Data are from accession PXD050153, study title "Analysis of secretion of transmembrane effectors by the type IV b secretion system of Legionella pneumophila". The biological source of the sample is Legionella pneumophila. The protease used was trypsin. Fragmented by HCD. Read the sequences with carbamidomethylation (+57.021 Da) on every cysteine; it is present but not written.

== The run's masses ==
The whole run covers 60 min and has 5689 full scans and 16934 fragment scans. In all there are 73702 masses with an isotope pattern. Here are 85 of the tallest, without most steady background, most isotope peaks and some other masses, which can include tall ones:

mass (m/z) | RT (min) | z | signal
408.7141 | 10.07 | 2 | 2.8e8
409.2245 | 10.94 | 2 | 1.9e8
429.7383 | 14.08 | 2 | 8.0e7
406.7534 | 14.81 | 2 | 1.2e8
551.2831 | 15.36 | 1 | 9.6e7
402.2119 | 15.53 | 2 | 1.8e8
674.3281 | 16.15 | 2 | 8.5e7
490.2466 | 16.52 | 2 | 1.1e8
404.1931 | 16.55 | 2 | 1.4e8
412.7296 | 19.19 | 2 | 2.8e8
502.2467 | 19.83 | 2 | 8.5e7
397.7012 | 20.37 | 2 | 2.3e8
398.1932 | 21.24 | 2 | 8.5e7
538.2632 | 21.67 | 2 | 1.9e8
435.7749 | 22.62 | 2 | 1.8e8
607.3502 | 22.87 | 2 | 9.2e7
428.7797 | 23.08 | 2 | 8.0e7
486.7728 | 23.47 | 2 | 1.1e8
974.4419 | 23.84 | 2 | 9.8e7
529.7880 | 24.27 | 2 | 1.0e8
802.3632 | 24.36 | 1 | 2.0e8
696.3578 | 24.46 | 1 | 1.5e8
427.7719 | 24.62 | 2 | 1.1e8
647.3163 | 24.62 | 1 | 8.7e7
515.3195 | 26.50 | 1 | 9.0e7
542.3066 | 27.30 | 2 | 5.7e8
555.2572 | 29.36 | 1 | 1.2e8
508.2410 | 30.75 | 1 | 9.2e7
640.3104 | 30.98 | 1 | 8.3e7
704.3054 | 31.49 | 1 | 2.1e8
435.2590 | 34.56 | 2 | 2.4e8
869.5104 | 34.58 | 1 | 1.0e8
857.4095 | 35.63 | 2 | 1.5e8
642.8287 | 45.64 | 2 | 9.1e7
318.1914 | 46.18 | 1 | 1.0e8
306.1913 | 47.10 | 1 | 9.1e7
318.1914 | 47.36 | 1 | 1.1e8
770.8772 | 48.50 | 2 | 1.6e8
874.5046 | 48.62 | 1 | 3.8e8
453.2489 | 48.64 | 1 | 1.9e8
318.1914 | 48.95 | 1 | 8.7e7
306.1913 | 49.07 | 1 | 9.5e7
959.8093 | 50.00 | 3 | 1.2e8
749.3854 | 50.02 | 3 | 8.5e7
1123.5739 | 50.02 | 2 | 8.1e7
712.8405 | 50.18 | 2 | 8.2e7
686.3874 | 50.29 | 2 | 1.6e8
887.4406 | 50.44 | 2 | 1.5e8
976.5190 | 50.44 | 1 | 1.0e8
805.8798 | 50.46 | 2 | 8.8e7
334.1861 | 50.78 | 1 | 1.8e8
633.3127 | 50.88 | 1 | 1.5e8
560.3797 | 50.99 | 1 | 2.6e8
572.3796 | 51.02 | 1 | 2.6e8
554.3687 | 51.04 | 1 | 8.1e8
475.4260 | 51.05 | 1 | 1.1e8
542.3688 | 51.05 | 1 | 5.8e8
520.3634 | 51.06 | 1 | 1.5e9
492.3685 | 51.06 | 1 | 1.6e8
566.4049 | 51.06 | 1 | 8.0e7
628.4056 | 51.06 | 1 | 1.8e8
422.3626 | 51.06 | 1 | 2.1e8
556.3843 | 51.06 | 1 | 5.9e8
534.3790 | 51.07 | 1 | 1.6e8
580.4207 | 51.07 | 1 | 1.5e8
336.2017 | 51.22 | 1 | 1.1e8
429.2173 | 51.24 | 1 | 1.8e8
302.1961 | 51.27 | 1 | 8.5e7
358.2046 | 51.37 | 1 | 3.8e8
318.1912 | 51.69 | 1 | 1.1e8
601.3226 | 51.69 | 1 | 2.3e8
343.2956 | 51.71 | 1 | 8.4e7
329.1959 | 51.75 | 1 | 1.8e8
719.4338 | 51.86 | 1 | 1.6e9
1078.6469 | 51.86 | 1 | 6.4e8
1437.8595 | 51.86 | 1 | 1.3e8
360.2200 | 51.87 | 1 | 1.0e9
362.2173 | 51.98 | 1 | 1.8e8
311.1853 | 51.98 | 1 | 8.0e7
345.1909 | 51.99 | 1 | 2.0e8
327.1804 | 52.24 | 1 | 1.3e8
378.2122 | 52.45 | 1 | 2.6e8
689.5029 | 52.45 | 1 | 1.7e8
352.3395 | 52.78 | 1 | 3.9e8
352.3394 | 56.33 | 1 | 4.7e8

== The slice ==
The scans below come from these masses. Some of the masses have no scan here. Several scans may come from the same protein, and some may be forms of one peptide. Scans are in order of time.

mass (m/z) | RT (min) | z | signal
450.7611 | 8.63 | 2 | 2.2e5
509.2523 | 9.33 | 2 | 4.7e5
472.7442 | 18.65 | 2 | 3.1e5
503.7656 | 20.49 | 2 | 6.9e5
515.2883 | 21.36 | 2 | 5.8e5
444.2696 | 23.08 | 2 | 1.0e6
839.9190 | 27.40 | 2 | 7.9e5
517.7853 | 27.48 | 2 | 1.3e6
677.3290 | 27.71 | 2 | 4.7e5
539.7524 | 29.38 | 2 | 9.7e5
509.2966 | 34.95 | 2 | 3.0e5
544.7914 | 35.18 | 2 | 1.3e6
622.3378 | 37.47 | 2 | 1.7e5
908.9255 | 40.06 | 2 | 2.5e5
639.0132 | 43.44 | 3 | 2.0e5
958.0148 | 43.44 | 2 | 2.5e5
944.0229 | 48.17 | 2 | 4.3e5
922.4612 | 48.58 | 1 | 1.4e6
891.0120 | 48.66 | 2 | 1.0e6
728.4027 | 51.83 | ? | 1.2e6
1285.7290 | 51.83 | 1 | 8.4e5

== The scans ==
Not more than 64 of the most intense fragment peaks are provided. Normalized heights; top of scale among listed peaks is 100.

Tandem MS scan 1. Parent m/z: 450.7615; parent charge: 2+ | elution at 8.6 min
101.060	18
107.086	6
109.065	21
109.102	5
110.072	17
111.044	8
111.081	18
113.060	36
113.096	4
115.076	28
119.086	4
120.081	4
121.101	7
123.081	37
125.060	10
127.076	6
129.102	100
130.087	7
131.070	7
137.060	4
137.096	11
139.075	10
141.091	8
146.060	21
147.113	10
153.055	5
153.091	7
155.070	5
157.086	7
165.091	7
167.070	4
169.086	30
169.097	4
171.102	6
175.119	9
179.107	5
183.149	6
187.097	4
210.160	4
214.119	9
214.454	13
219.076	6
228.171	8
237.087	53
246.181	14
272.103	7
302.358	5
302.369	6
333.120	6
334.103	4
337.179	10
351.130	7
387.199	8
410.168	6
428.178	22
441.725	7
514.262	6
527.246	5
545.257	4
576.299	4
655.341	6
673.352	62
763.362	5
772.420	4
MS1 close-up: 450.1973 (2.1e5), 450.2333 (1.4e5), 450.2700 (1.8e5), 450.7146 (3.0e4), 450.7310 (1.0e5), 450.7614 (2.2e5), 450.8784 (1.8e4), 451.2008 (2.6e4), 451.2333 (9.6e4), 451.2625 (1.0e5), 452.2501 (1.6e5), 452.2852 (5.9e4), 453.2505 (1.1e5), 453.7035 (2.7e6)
Top candidate: KVPGASDVK (prob. 0.99)
Protein: Cobalt/zinc/cadmium efflux RND transporter, permease protein HelA (lpg1008, Q5ZWS7)
Assigned peaks:
mz,ion
147.113,y1 +K
246.181,y2 +V
576.299,y6
673.352,y7 +P
337.179,y7++
772.420,y8 +V
228.171,b2 +KV
655.341,b7
129.102,y1-H2O
130.087,y1-NH3
210.160,b2-H2O

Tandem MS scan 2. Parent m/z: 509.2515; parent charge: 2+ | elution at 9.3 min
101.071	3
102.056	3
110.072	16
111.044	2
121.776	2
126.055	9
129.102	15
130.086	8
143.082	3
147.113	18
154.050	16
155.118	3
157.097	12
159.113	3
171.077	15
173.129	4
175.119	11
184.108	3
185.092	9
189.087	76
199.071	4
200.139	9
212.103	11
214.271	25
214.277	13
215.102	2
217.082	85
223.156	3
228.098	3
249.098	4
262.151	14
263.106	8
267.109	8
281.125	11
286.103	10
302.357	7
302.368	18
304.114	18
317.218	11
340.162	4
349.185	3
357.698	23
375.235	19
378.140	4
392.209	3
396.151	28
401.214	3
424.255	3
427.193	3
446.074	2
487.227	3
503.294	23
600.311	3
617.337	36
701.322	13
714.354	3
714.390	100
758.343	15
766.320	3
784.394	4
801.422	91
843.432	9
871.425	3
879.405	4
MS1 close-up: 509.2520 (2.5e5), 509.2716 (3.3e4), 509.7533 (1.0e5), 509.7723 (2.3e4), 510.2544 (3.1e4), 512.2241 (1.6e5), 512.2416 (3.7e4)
Top candidate: SESPNQISR (prob. 0.99)
Protein: Cobalt/zinc/cadmium efflux RND transporter, permease protein HelA (lpg1008, Q5ZWS7)
Assigned peaks:
mz,ion
175.119,y1 +R
262.151,y2 +S
375.235,y3 +I
503.294,y4 +Q
617.337,y5 +N
714.390,y6 +P
357.698,y6++
801.422,y7 +S
401.214,y7++
217.082,b2 +SE
304.114,b3 +S
600.311,y5-NH3
349.185,y6-NH3++
784.394,y7-NH3
392.209,y7-H2O++
199.071,b2-H2O
286.103,b3-H2O
189.087,a2
157.097,internal SP-CO
184.108,internal PN-CO
185.092,internal SP
212.103,internal PN
340.162,internal PNQ
427.193,internal SPNQ
101.071,imm Q
102.056,imm E

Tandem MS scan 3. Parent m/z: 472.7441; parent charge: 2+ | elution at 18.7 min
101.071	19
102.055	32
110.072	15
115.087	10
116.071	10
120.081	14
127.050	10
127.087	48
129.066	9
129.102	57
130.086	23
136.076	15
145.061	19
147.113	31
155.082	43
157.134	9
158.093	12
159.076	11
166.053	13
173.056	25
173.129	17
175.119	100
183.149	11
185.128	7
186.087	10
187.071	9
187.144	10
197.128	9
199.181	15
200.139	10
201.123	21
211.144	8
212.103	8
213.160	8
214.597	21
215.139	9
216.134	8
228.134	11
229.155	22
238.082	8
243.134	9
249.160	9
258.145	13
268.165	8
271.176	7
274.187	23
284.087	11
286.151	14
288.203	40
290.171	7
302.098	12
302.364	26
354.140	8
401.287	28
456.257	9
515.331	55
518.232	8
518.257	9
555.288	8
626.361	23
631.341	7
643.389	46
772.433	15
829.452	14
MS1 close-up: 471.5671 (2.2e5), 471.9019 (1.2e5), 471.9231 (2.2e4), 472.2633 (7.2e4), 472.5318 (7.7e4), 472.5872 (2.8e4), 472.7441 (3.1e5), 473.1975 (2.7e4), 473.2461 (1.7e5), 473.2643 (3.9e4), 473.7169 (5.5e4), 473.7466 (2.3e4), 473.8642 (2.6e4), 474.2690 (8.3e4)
Top candidate: N[+0.9840]GEQNLIR (prob. 0.99)
Protein: Cobalt/zinc/cadmium efflux RND transporter, permease protein HelA (lpg1008, Q5ZWS7)
Assigned peaks:
mz,ion
175.119,y1 +R
288.203,y2 +I
401.287,y3 +L
515.331,y4 +N
643.389,y5 +Q
772.433,y6 +E
829.452,y7 +G
173.056,b2 +N[+0.9840]G
302.098,b3 +E
158.093,y1-NH3
271.176,y2-NH3
626.361,y5-NH3
284.087,b3-H2O
145.061,a2
101.071,imm Q
102.055,imm E

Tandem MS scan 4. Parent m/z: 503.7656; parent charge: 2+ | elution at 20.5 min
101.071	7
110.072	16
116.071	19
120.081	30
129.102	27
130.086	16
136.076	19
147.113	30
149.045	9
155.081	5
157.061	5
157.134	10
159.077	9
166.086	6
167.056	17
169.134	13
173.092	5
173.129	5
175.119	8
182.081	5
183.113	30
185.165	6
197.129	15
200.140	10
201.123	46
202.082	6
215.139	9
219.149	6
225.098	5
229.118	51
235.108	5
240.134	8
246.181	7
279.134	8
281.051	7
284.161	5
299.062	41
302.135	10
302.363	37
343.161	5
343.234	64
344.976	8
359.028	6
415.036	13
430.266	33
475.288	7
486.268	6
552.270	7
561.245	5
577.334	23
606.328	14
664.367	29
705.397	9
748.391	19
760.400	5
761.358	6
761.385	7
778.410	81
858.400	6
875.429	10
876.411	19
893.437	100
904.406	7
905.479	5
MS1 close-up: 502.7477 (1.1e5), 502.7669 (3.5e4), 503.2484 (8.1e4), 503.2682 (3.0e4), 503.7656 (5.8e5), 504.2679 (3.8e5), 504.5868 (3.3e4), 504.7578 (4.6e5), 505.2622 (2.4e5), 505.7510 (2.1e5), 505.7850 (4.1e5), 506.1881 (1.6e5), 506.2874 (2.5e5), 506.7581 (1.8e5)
Top candidate: IDNSFSPVK (prob. 0.99)
Protein: DNA-directed RNA polymerase subunit alpha (rpoA, Q5ZYL8)
Assigned peaks:
mz,ion
147.113,y1 +K
246.181,y2 +V
343.234,y3 +P
430.266,y4 +S
577.334,y5 +F
664.367,y6 +S
778.410,y7 +N
893.437,y8 +D
229.118,b2 +ID
343.161,b3 +N
129.102,y1-H2O
130.086,y1-NH3
760.400,y7-H2O
761.385,y7-NH3
875.429,y8-H2O
876.411,y8-NH3
201.123,a2
169.134,internal PV-CO
197.129,internal PV
202.082,internal NS
235.108,internal SF
284.161,internal SPV
120.081,imm F

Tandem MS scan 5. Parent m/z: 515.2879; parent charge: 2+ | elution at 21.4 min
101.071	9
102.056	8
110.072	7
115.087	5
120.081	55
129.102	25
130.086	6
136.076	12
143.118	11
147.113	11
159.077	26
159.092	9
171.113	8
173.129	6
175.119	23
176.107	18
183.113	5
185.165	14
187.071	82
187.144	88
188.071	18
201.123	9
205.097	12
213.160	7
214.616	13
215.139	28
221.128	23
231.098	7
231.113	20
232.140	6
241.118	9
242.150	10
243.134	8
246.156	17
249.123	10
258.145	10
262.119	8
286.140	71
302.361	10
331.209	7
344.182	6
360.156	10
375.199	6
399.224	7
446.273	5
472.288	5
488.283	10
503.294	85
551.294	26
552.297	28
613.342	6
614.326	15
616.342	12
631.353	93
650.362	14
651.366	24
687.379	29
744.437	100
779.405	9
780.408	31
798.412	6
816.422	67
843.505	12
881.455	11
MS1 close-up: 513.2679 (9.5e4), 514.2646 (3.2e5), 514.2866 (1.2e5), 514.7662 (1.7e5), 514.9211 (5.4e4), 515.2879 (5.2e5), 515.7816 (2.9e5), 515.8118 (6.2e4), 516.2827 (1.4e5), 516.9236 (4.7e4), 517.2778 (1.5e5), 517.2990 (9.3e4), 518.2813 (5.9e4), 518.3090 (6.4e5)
Top candidate: DAVLQGSLAR (prob. 0.99)
Protein: Cobalt/zinc/cadmium efflux RND transporter, permease protein HelA (lpg1008, Q5ZWS7)
Assigned peaks:
mz,ion
175.119,y1 +R
246.156,y2 +A
446.273,y4 +SL
503.294,y5 +G
631.353,y6 +Q
744.437,y7 +L
843.505,y8 +V
187.071,b2 +DA
286.140,b3 +V
399.224,b4 +L
613.342,y6-H2O
614.326,y6-NH3
159.077,a2
258.145,a3
143.118,internal AV-CO
171.113,internal AV
173.129,internal SL-CO
183.113,internal SL-H2O
185.165,internal VL-CO
201.123,internal SL
213.160,internal VL
242.150,internal LQ
101.071,imm Q
Probably co-isolated: FTEVGYVGR (2+), giving y2 232.140, b2 249.123, y3 331.209, y5 551.294, y6 650.362, y7 779.405

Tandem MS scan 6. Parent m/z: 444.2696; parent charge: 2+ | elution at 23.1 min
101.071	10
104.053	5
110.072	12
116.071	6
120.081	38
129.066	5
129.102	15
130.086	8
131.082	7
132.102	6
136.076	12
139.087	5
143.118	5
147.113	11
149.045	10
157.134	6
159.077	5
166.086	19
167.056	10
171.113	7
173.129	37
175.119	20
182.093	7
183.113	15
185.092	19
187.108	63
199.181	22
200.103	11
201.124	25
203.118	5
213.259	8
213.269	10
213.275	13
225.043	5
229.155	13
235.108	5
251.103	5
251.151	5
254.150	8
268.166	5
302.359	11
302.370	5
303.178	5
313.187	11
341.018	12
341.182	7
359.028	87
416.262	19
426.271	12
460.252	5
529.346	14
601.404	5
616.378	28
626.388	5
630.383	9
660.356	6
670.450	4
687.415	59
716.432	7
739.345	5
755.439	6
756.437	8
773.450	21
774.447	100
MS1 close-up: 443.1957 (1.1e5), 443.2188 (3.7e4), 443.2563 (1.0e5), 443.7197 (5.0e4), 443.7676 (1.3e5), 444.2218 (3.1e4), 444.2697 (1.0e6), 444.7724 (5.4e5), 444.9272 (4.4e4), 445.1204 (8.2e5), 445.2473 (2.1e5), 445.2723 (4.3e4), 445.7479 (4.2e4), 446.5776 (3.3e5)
Top candidate: ISASILQR (prob. 0.99)
Protein: DNA-directed RNA polymerase subunit alpha (rpoA, Q5ZYL8)
Assigned peaks:
mz,ion
175.119,y1 +R
303.178,y2 +Q
416.262,y3 +L
529.346,y4 +I
616.378,y5 +S
687.415,y6 +A
774.447,y7 +S
201.124,b2 +IS
756.437,y7-H2O
183.113,b2-H2O
254.150,b3-H2O
341.182,b4-H2O
173.129,a2
101.071,imm Q

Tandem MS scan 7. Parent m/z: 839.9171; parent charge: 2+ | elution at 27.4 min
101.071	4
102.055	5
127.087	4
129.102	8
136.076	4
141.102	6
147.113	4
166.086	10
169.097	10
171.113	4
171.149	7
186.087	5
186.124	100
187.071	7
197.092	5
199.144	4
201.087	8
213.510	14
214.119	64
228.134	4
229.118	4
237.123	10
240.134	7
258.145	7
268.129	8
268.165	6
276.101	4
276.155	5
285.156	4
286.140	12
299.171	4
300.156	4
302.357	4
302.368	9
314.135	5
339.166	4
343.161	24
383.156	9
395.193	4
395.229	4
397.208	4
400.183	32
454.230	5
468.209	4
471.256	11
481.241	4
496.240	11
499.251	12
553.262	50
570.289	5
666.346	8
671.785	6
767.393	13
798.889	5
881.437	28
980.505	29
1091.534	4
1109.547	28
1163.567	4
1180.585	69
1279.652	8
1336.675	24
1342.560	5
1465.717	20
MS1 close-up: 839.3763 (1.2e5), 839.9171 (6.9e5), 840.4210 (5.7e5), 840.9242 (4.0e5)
Top candidate: NVEGVAEVNTIGGYEK (prob. 0.99)
Protein: Cobalt/zinc/cadmium efflux RND transporter, permease protein HelA (lpg1008, Q5ZWS7)
Assigned peaks:
mz,ion
147.113,y1 +K
276.155,y2 +E
496.240,y4 +GY
553.262,y5 +G
666.346,y6 +I
767.393,y7 +T
881.437,y8 +N
980.505,y9 +V
1109.547,y10 +E
1180.585,y11 +A
1279.652,y12 +V
1336.675,y13 +G
1465.717,y14 +E
214.119,b2 +NV
343.161,b3 +E
400.183,b4 +G
499.251,b5 +V
570.289,b6 +A
129.102,y1-H2O
258.145,y2-H2O
1091.534,y10-H2O
1163.567,y11-NH3
197.092,b2-NH3
383.156,b4-NH3
481.241,b5-H2O
186.124,a2
471.256,a5
171.113,internal VA
187.071,internal EG
201.087,internal AE
228.134,internal GVA
229.118,internal VE
268.129,internal VEG-H2O
286.140,internal VEG
300.156,internal VAE
102.055,imm E
136.076,imm Y

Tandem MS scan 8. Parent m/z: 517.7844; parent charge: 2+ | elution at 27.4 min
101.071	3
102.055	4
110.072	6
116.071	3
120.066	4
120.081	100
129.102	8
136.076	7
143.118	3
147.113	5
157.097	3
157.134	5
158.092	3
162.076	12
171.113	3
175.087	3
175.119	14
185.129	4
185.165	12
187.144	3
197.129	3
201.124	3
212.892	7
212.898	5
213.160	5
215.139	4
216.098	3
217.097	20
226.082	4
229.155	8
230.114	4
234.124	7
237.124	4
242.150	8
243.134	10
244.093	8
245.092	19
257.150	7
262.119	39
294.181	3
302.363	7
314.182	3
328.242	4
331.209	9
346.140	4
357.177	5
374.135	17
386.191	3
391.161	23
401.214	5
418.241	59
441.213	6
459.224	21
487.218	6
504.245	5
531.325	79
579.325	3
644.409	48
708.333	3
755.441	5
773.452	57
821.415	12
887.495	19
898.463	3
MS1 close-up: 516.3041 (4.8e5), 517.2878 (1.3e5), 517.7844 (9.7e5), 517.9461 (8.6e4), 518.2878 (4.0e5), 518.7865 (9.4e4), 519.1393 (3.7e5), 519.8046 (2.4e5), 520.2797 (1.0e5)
Top candidate: FNELISGVR (prob. 0.99)
Protein: Cobalt/zinc/cadmium efflux RND transporter, permease protein HelA (lpg1008, Q5ZWS7)
Assigned peaks:
mz,ion
175.119,y1 +R
331.209,y3 +GV
418.241,y4 +S
531.325,y5 +I
644.409,y6 +L
773.452,y7 +E
887.495,y8 +N
262.119,b2 +FN
391.161,b3 +E
504.245,b4 +L
158.092,y1-NH3
314.182,y3-NH3
401.214,y4-NH3
755.441,y7-H2O
245.092,b2-NH3
374.135,b3-NH3
487.218,b4-NH3
234.124,a2
129.102,internal GV-CO
157.097,internal GV
201.124,internal IS
215.139,internal EL-CO
216.098,internal NE-CO
226.082,internal NE-H2O
243.134,internal EL
244.093,internal NE
357.177,internal NEL
102.055,imm E
120.081,imm F

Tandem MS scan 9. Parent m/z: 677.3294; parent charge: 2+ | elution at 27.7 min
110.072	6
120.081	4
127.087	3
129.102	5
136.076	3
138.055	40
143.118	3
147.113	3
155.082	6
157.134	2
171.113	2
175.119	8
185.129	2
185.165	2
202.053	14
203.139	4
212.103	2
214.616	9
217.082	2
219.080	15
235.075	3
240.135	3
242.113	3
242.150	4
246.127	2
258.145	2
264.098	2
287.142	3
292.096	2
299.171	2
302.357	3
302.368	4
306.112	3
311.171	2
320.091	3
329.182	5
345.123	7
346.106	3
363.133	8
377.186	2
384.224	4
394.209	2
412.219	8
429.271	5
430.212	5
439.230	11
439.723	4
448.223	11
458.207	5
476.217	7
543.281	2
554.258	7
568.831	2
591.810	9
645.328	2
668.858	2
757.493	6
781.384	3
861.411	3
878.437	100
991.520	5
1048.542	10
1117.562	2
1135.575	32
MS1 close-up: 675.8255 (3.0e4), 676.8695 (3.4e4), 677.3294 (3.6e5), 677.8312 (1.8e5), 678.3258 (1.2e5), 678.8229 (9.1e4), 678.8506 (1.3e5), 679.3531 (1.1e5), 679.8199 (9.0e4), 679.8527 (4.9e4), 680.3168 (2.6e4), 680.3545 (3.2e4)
Top candidate: AM[+15.9949]SGLPNLDYTR (prob. 0.99)
Protein: Cobalt/zinc/cadmium efflux RND transporter, permease protein HelA (lpg1008, Q5ZWS7)
Assigned peaks:
mz,ion
175.119,y1 +R
439.230,y3 +YT
554.258,y4 +D
781.384,y6 +NL
878.437,y7 +P
439.723,y7++
991.520,y8 +L
1048.542,y9 +G
1135.575,y10 +S
219.080,b2 +AM[+15.9949]
306.112,b3 +S
363.133,b4 +G
476.217,b5 +L
861.411,y7-NH3
1117.562,y10-H2O
155.082,b2-CH4SO
242.113,b3-CH4SO
345.123,b4-H2O
412.219,b5-CH4SO
458.207,b5-H2O
448.223,a5
645.328,prec-CH4SO++
143.118,internal GL-CO
171.113,internal GL
212.103,internal PN
235.075,internal M[+15.9949]S
240.135,internal SGL-H2O
258.145,internal SGL
292.096,internal M[+15.9949]SG
136.076,imm Y

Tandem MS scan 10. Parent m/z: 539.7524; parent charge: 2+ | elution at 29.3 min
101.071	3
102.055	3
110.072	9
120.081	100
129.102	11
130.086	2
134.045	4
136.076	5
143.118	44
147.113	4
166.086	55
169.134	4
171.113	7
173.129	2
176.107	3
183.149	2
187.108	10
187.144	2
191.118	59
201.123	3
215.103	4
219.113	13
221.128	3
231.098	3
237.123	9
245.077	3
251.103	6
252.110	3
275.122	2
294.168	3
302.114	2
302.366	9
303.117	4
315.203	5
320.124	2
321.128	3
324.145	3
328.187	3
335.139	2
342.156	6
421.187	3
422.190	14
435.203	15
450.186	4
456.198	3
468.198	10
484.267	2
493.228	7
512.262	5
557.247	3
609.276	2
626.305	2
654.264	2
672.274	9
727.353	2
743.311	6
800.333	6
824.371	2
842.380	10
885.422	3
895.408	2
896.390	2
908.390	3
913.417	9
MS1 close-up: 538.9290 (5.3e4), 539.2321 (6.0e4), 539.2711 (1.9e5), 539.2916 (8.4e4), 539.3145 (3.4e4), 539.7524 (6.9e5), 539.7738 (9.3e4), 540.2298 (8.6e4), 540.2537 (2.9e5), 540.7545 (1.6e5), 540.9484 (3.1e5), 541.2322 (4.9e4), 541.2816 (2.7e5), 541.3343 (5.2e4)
Top candidate: GIGFHNTDAF (prob. 0.99)
Protein: DNA-directed RNA polymerase subunit alpha (rpoA, Q5ZYL8)
Assigned peaks:
mz,ion
166.086,y1 +F
237.123,y2 +A
908.390,y8
171.113,b2 +GI
512.262,b5 +GFH
626.305,b6 +N
727.353,b7 +T
842.380,b8 +D
913.417,b9 +A
219.113,y2-H2O
609.276,b6-NH3
824.371,b8-H2O
895.408,b9-H2O
896.390,b9-NH3
143.118,a2
484.267,a5
885.422,a9
252.110,internal HN
342.156,internal GFH
456.198,internal GFHN
110.072,imm H
120.081,imm F

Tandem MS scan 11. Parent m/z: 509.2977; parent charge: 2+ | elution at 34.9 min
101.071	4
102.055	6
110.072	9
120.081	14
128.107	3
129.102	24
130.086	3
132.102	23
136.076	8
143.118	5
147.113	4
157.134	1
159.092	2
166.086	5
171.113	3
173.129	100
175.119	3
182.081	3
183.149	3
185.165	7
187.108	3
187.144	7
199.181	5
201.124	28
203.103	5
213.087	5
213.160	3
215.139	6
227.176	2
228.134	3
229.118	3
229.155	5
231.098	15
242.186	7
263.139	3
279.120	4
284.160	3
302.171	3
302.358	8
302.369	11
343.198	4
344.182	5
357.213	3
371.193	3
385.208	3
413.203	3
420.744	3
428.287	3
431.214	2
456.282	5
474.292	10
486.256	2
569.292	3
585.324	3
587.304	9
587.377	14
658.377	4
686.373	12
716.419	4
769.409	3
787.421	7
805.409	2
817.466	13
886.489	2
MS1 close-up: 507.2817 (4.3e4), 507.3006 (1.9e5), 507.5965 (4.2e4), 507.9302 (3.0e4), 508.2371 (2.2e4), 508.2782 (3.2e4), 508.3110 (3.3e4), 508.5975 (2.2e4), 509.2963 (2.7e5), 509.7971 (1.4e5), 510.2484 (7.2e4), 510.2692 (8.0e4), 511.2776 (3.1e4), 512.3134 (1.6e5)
Top candidate: SLTEIKDVL (prob. 0.99)
Protein: DNA-directed RNA polymerase subunit alpha (rpoA, Q5ZYL8)
Assigned peaks:
mz,ion
132.102,y1 +L
474.292,y4 +KDV
587.377,y5 +I
716.419,y6 +E
817.466,y7 +T
201.124,b2 +SL
302.171,b3 +T
431.214,b4 +E
787.421,b7 +IKD
886.489,b8 +V
213.160,y2-H2O
456.282,y4-H2O
284.160,b3-H2O
413.203,b4-H2O
769.409,b7-H2O
385.208,b7-H2O++
173.129,a2
187.144,internal LT-CO
203.103,internal TE-CO
213.087,internal TE-H2O
215.139,internal LT
231.098,internal TE
242.186,internal IK
343.198,internal KDV
344.182,internal LTE
357.213,internal IKD
486.256,internal EIKD
102.055,imm E

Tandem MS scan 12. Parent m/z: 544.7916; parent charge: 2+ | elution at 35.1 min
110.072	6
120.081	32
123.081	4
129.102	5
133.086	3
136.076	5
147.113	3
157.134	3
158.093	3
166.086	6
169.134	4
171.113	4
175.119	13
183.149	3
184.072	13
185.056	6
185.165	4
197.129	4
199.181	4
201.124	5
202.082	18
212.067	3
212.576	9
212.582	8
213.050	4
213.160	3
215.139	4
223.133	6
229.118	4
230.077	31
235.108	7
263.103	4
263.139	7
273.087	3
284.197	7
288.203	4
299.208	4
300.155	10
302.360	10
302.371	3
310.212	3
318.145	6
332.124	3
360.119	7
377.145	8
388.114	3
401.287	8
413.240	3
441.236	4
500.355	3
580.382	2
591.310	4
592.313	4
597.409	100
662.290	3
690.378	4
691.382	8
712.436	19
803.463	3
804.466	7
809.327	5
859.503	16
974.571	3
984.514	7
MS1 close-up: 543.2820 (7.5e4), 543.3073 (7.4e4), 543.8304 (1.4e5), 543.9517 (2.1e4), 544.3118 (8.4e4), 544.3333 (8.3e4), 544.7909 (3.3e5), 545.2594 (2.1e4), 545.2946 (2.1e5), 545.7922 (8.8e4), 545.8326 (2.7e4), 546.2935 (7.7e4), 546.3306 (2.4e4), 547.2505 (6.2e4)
Top candidate: NDFDPVLLR (prob. 0.99)
Protein: DNA-directed RNA polymerase subunit alpha (rpoA, Q5ZYL8)
Assigned peaks:
mz,ion
175.119,y1 +R
288.203,y2 +L
401.287,y3 +L
500.355,y4 +V
597.409,y5 +P
299.208,y5++
712.436,y6 +D
859.503,y7 +F
230.077,b2 +ND
377.145,b3 +F
158.093,y1-NH3
580.382,y5-NH3
212.067,b2-H2O
213.050,b2-NH3
360.119,b3-NH3
202.082,a2
169.134,internal PV-CO
185.165,internal VL-CO
197.129,internal PV
213.160,internal VL
235.108,internal DF-CO
263.103,internal DF
310.212,internal PVL
120.081,imm F

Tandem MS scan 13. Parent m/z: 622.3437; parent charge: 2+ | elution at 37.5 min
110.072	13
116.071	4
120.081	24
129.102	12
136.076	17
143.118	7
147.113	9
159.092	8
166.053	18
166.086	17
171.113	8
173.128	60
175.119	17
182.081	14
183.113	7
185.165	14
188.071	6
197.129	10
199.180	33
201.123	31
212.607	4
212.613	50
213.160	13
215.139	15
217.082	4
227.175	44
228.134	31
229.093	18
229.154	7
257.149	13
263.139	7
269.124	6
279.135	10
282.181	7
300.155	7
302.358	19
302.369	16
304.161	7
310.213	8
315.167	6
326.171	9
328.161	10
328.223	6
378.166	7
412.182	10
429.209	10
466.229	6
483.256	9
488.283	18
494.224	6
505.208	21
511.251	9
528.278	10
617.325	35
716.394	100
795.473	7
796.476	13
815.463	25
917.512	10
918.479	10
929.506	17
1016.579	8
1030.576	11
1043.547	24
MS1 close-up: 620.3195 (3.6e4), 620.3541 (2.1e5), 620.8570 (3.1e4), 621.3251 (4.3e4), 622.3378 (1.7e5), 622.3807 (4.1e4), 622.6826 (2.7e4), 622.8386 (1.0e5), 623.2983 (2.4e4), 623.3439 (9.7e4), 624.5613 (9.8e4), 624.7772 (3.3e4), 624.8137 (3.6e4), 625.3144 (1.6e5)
Top candidate: SLNNVVEALER (prob. 0.90)
Protein: Cobalt/zinc/cadmium efflux RND transporter, permease protein HelA (lpg1008, Q5ZWS7)
Assigned peaks:
mz,ion
175.119,y1 +R
304.161,y2 +E
488.283,y4 +AL
617.325,y5 +E
716.394,y6 +V
815.463,y7 +V
929.506,y8 +N
1043.547,y9 +N
201.123,b2 +SL
315.167,b3 +N
429.209,b4 +N
528.278,b5 +V
183.113,b2-H2O
412.182,b4-NH3
511.251,b5-NH3
173.128,a2
300.155,internal VEA
328.161,internal NNV

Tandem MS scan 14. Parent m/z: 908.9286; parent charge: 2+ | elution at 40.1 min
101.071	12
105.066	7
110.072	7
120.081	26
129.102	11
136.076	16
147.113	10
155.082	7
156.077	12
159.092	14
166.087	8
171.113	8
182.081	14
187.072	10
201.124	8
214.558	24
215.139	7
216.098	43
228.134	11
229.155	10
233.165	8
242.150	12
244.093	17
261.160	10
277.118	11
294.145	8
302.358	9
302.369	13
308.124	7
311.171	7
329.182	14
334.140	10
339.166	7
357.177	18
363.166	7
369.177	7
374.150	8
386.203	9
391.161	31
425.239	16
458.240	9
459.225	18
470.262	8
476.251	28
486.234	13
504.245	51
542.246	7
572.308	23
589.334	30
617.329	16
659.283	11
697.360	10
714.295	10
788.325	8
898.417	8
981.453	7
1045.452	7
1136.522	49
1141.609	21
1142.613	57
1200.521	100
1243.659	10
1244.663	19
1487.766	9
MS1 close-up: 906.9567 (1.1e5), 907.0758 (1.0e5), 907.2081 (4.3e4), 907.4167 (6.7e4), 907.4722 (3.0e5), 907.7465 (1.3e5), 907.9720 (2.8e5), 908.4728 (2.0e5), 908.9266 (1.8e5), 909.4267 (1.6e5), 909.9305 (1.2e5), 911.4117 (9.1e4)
Top candidate: LGGEFIPSLDEGDIAM[+15.9949]H (prob. 0.99)
Protein: Cobalt/zinc/cadmium efflux RND transporter, permease protein HelA (lpg1008, Q5ZWS7)
Assigned peaks:
mz,ion
156.077,y1 +H
374.150,y3 +AM[+15.9949]
659.283,y6 +GDI
788.325,y7 +E
1200.521,y11
171.113,b2 +LG
228.134,b3 +G
357.177,b4 +E
504.245,b5 +F
617.329,b6 +I
1136.522,y11-CH4SO
339.166,b4-H2O
486.234,b5-H2O
329.182,a4
476.251,a5
589.334,a6
244.093,internal GGE
334.140,internal GEF
391.161,internal GGEF
542.246,internal PSLDE
110.072,imm H
120.081,imm F

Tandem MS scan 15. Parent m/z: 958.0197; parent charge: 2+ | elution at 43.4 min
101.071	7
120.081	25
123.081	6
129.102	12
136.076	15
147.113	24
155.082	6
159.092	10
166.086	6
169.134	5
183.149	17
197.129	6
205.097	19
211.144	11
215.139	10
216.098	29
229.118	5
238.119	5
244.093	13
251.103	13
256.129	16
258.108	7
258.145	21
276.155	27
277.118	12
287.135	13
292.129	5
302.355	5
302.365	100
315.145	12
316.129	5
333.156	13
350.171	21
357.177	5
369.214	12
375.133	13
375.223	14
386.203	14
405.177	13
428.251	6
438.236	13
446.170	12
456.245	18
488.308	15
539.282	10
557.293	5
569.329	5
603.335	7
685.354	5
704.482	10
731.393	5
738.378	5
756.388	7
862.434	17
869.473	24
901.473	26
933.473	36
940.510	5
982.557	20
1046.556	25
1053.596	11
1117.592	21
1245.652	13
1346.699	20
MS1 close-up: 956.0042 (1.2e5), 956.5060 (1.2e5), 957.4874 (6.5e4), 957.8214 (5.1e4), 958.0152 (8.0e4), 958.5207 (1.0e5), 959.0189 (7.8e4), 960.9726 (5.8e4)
Top candidate: IPGTSLTQAIAMQDLVEK (prob. 0.99)
Protein: Cobalt/zinc/cadmium efflux RND transporter, permease protein HelA (lpg1008, Q5ZWS7)
Assigned peaks:
mz,ion
147.113,y1 +K
276.155,y2 +E
375.223,y3 +V
488.308,y4 +L
603.335,y5 +D
731.393,y6 +Q
862.434,y7 +M
933.473,y8 +A
1046.556,y9 +I
1117.592,y10 +A
1245.652,y11 +Q
1346.699,y12 +T
901.473,y17++
211.144,b2 +IP
369.214,b4 +GT
456.245,b5 +S
569.329,b6 +L
869.473,b9 +TQA
982.557,b10 +I
1053.596,b11 +A
129.102,y1-H2O
258.145,y2-H2O
438.236,b5-H2O
183.149,a2
428.251,a5
155.082,internal PG
197.129,internal LT-H2O
215.139,internal LT
216.098,internal QD-CO
229.118,internal DL
238.119,internal PGT-H2O
244.093,internal QD
256.129,internal PGT
357.177,internal QDL
375.133,internal MQD
446.170,internal AMQD
557.293,internal PGTSLT
101.071,imm Q

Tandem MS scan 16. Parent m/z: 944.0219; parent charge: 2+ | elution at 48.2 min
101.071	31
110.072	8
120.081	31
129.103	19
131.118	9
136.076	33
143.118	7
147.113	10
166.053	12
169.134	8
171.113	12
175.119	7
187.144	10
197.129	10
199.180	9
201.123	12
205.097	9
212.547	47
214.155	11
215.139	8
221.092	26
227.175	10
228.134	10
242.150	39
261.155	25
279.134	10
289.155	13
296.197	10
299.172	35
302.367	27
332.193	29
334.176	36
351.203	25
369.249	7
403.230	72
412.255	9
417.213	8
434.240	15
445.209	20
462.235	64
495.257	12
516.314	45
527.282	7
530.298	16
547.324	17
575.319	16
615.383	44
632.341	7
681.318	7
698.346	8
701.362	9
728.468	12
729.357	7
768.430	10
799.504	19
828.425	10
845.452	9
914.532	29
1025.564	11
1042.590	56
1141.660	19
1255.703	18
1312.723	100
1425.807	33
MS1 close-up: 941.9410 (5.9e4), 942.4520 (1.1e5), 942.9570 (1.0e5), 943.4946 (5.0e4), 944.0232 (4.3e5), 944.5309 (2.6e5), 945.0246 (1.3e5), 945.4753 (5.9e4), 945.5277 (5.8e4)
Top candidate: YGLQIGNVQDAIVIAAGGK (prob. 0.99)
Protein: Cobalt/zinc/cadmium efflux RND transporter, permease protein HelA (lpg1008, Q5ZWS7)
Assigned peaks:
mz,ion
147.113,y1 +K
261.155,y3 +GG
332.193,y4 +A
403.230,y5 +A
516.314,y6 +I
615.383,y7 +V
728.468,y8 +I
799.504,y9 +A
914.532,y10 +D
1042.590,y11 +Q
1141.660,y12 +V
1255.703,y13 +N
1312.723,y14 +G
1425.807,y15 +I
221.092,b2 +YG
334.176,b3 +L
462.235,b4 +Q
575.319,b5 +I
632.341,b6 +G
845.452,b8 +NV
129.103,y1-H2O
1025.564,y11-NH3
768.430,y16-H2O++
445.209,b4-NH3
729.357,b7-NH3
828.425,b8-NH3
434.240,a4
547.324,a5
143.118,internal GL-CO
171.113,internal GL
214.155,internal LQ-CO
228.134,internal VQ
242.150,internal LQ
299.172,internal GLQ
412.255,internal GLQI
101.071,imm Q
136.076,imm Y

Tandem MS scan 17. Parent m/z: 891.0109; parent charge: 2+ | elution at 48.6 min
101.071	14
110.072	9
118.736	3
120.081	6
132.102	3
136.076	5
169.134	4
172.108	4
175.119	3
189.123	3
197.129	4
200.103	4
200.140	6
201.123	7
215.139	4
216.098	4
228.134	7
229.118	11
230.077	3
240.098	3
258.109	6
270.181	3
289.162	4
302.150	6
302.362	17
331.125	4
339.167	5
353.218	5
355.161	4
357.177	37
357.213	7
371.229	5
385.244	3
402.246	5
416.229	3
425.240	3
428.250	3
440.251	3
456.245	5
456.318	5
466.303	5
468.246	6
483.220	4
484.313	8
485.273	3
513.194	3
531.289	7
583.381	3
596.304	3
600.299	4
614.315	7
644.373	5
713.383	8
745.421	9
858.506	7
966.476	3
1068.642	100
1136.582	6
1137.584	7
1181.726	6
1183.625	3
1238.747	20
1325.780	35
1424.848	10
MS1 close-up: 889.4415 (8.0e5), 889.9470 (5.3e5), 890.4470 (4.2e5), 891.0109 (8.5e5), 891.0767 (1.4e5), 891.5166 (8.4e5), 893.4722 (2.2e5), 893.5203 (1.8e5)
Top candidate: VEQVSGLPLLTIEINR (prob. 0.99)
Protein: Cobalt/zinc/cadmium efflux RND transporter, permease protein HelA (lpg1008, Q5ZWS7)
Assigned peaks:
mz,ion
175.119,y1 +R
289.162,y2 +N
402.246,y3 +I
531.289,y4 +E
644.373,y5 +I
745.421,y6 +T
858.506,y7 +L
1068.642,y9 +PL
1181.726,y10 +L
1238.747,y11 +G
1325.780,y12 +S
1424.848,y13 +V
229.118,b2 +VE
357.177,b3 +Q
456.245,b4 +V
600.299,b6 +SG
713.383,b7 +L
339.167,b3-H2O
201.123,a2
428.250,a4
197.129,internal LT-H2O
200.140,internal QV-CO
215.139,internal LT
228.134,internal QV
240.098,internal EQ-H2O
258.109,internal EQ
357.213,internal VSGL
101.071,imm Q

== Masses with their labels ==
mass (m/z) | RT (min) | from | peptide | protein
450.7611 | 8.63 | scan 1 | KVPGASDVK | Cobalt/zinc/cadmium efflux RND transporter, permease protein HelA (Q5ZWS7)
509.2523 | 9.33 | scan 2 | SESPNQISR | Cobalt/zinc/cadmium efflux RND transporter, permease protein HelA (Q5ZWS7)
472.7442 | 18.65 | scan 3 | N[+0.9840]GEQNLIR | Cobalt/zinc/cadmium efflux RND transporter, permease protein HelA (Q5ZWS7)
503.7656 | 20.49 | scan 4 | IDNSFSPVK | rpoA
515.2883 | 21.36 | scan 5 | DAVLQGSLAR | Cobalt/zinc/cadmium efflux RND transporter, permease protein HelA (Q5ZWS7)
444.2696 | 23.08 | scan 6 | ISASILQR | rpoA
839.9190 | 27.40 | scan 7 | NVEGVAEVNTIGGYEK | Cobalt/zinc/cadmium efflux RND transporter, permease protein HelA (Q5ZWS7)
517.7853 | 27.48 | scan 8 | FNELISGVR | Cobalt/zinc/cadmium efflux RND transporter, permease protein HelA (Q5ZWS7)
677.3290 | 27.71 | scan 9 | AM[+15.9949]SGLPNLDYTR | Cobalt/zinc/cadmium efflux RND transporter, permease protein HelA (Q5ZWS7)
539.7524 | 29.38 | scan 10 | GIGFHNTDAF | rpoA
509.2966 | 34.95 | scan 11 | SLTEIKDVL | rpoA
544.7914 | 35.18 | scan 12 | NDFDPVLLR | rpoA
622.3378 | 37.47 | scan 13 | SLNNVVEALER | Cobalt/zinc/cadmium efflux RND transporter, permease protein HelA (Q5ZWS7)
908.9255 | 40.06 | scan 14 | LGGEFIPSLDEGDIAM[+15.9949]H | Cobalt/zinc/cadmium efflux RND transporter, permease protein HelA (Q5ZWS7)
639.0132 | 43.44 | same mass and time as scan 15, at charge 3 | IPGTSLTQAIAMQDLVEK | Cobalt/zinc/cadmium efflux RND transporter, permease protein HelA (Q5ZWS7)
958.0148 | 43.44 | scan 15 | IPGTSLTQAIAMQDLVEK | Cobalt/zinc/cadmium efflux RND transporter, permease protein HelA (Q5ZWS7)
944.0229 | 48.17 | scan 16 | YGLQIGNVQDAIVIAAGGK | Cobalt/zinc/cadmium efflux RND transporter, permease protein HelA (Q5ZWS7)
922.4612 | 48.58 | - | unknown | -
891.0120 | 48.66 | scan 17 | VEQVSGLPLLTIEINR | Cobalt/zinc/cadmium efflux RND transporter, permease protein HelA (Q5ZWS7)
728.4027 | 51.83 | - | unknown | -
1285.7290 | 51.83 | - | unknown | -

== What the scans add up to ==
- Scans 1, 2, 3, 5, 7, 8, 9, 13, 14, 15, 16 and 17: 12 peptides of Cobalt/zinc/cadmium efflux RND transporter, permease protein HelA (lpg1008, Q5ZWS7). These scans cover residues 73-84, 176-191, 208-218, 231-238, 557-573, 577-594, 672-680, 708-732, 738-756, 814-822 and 968-977 of its 1050 residues.
- Scans 4, 6, 10, 11 and 12: 5 peptides of DNA-directed RNA polymerase subunit alpha (rpoA, Q5ZYL8). These scans cover residues 148-157, 175-183, 221-228, 249-257 and 301-309 of its 330 residues.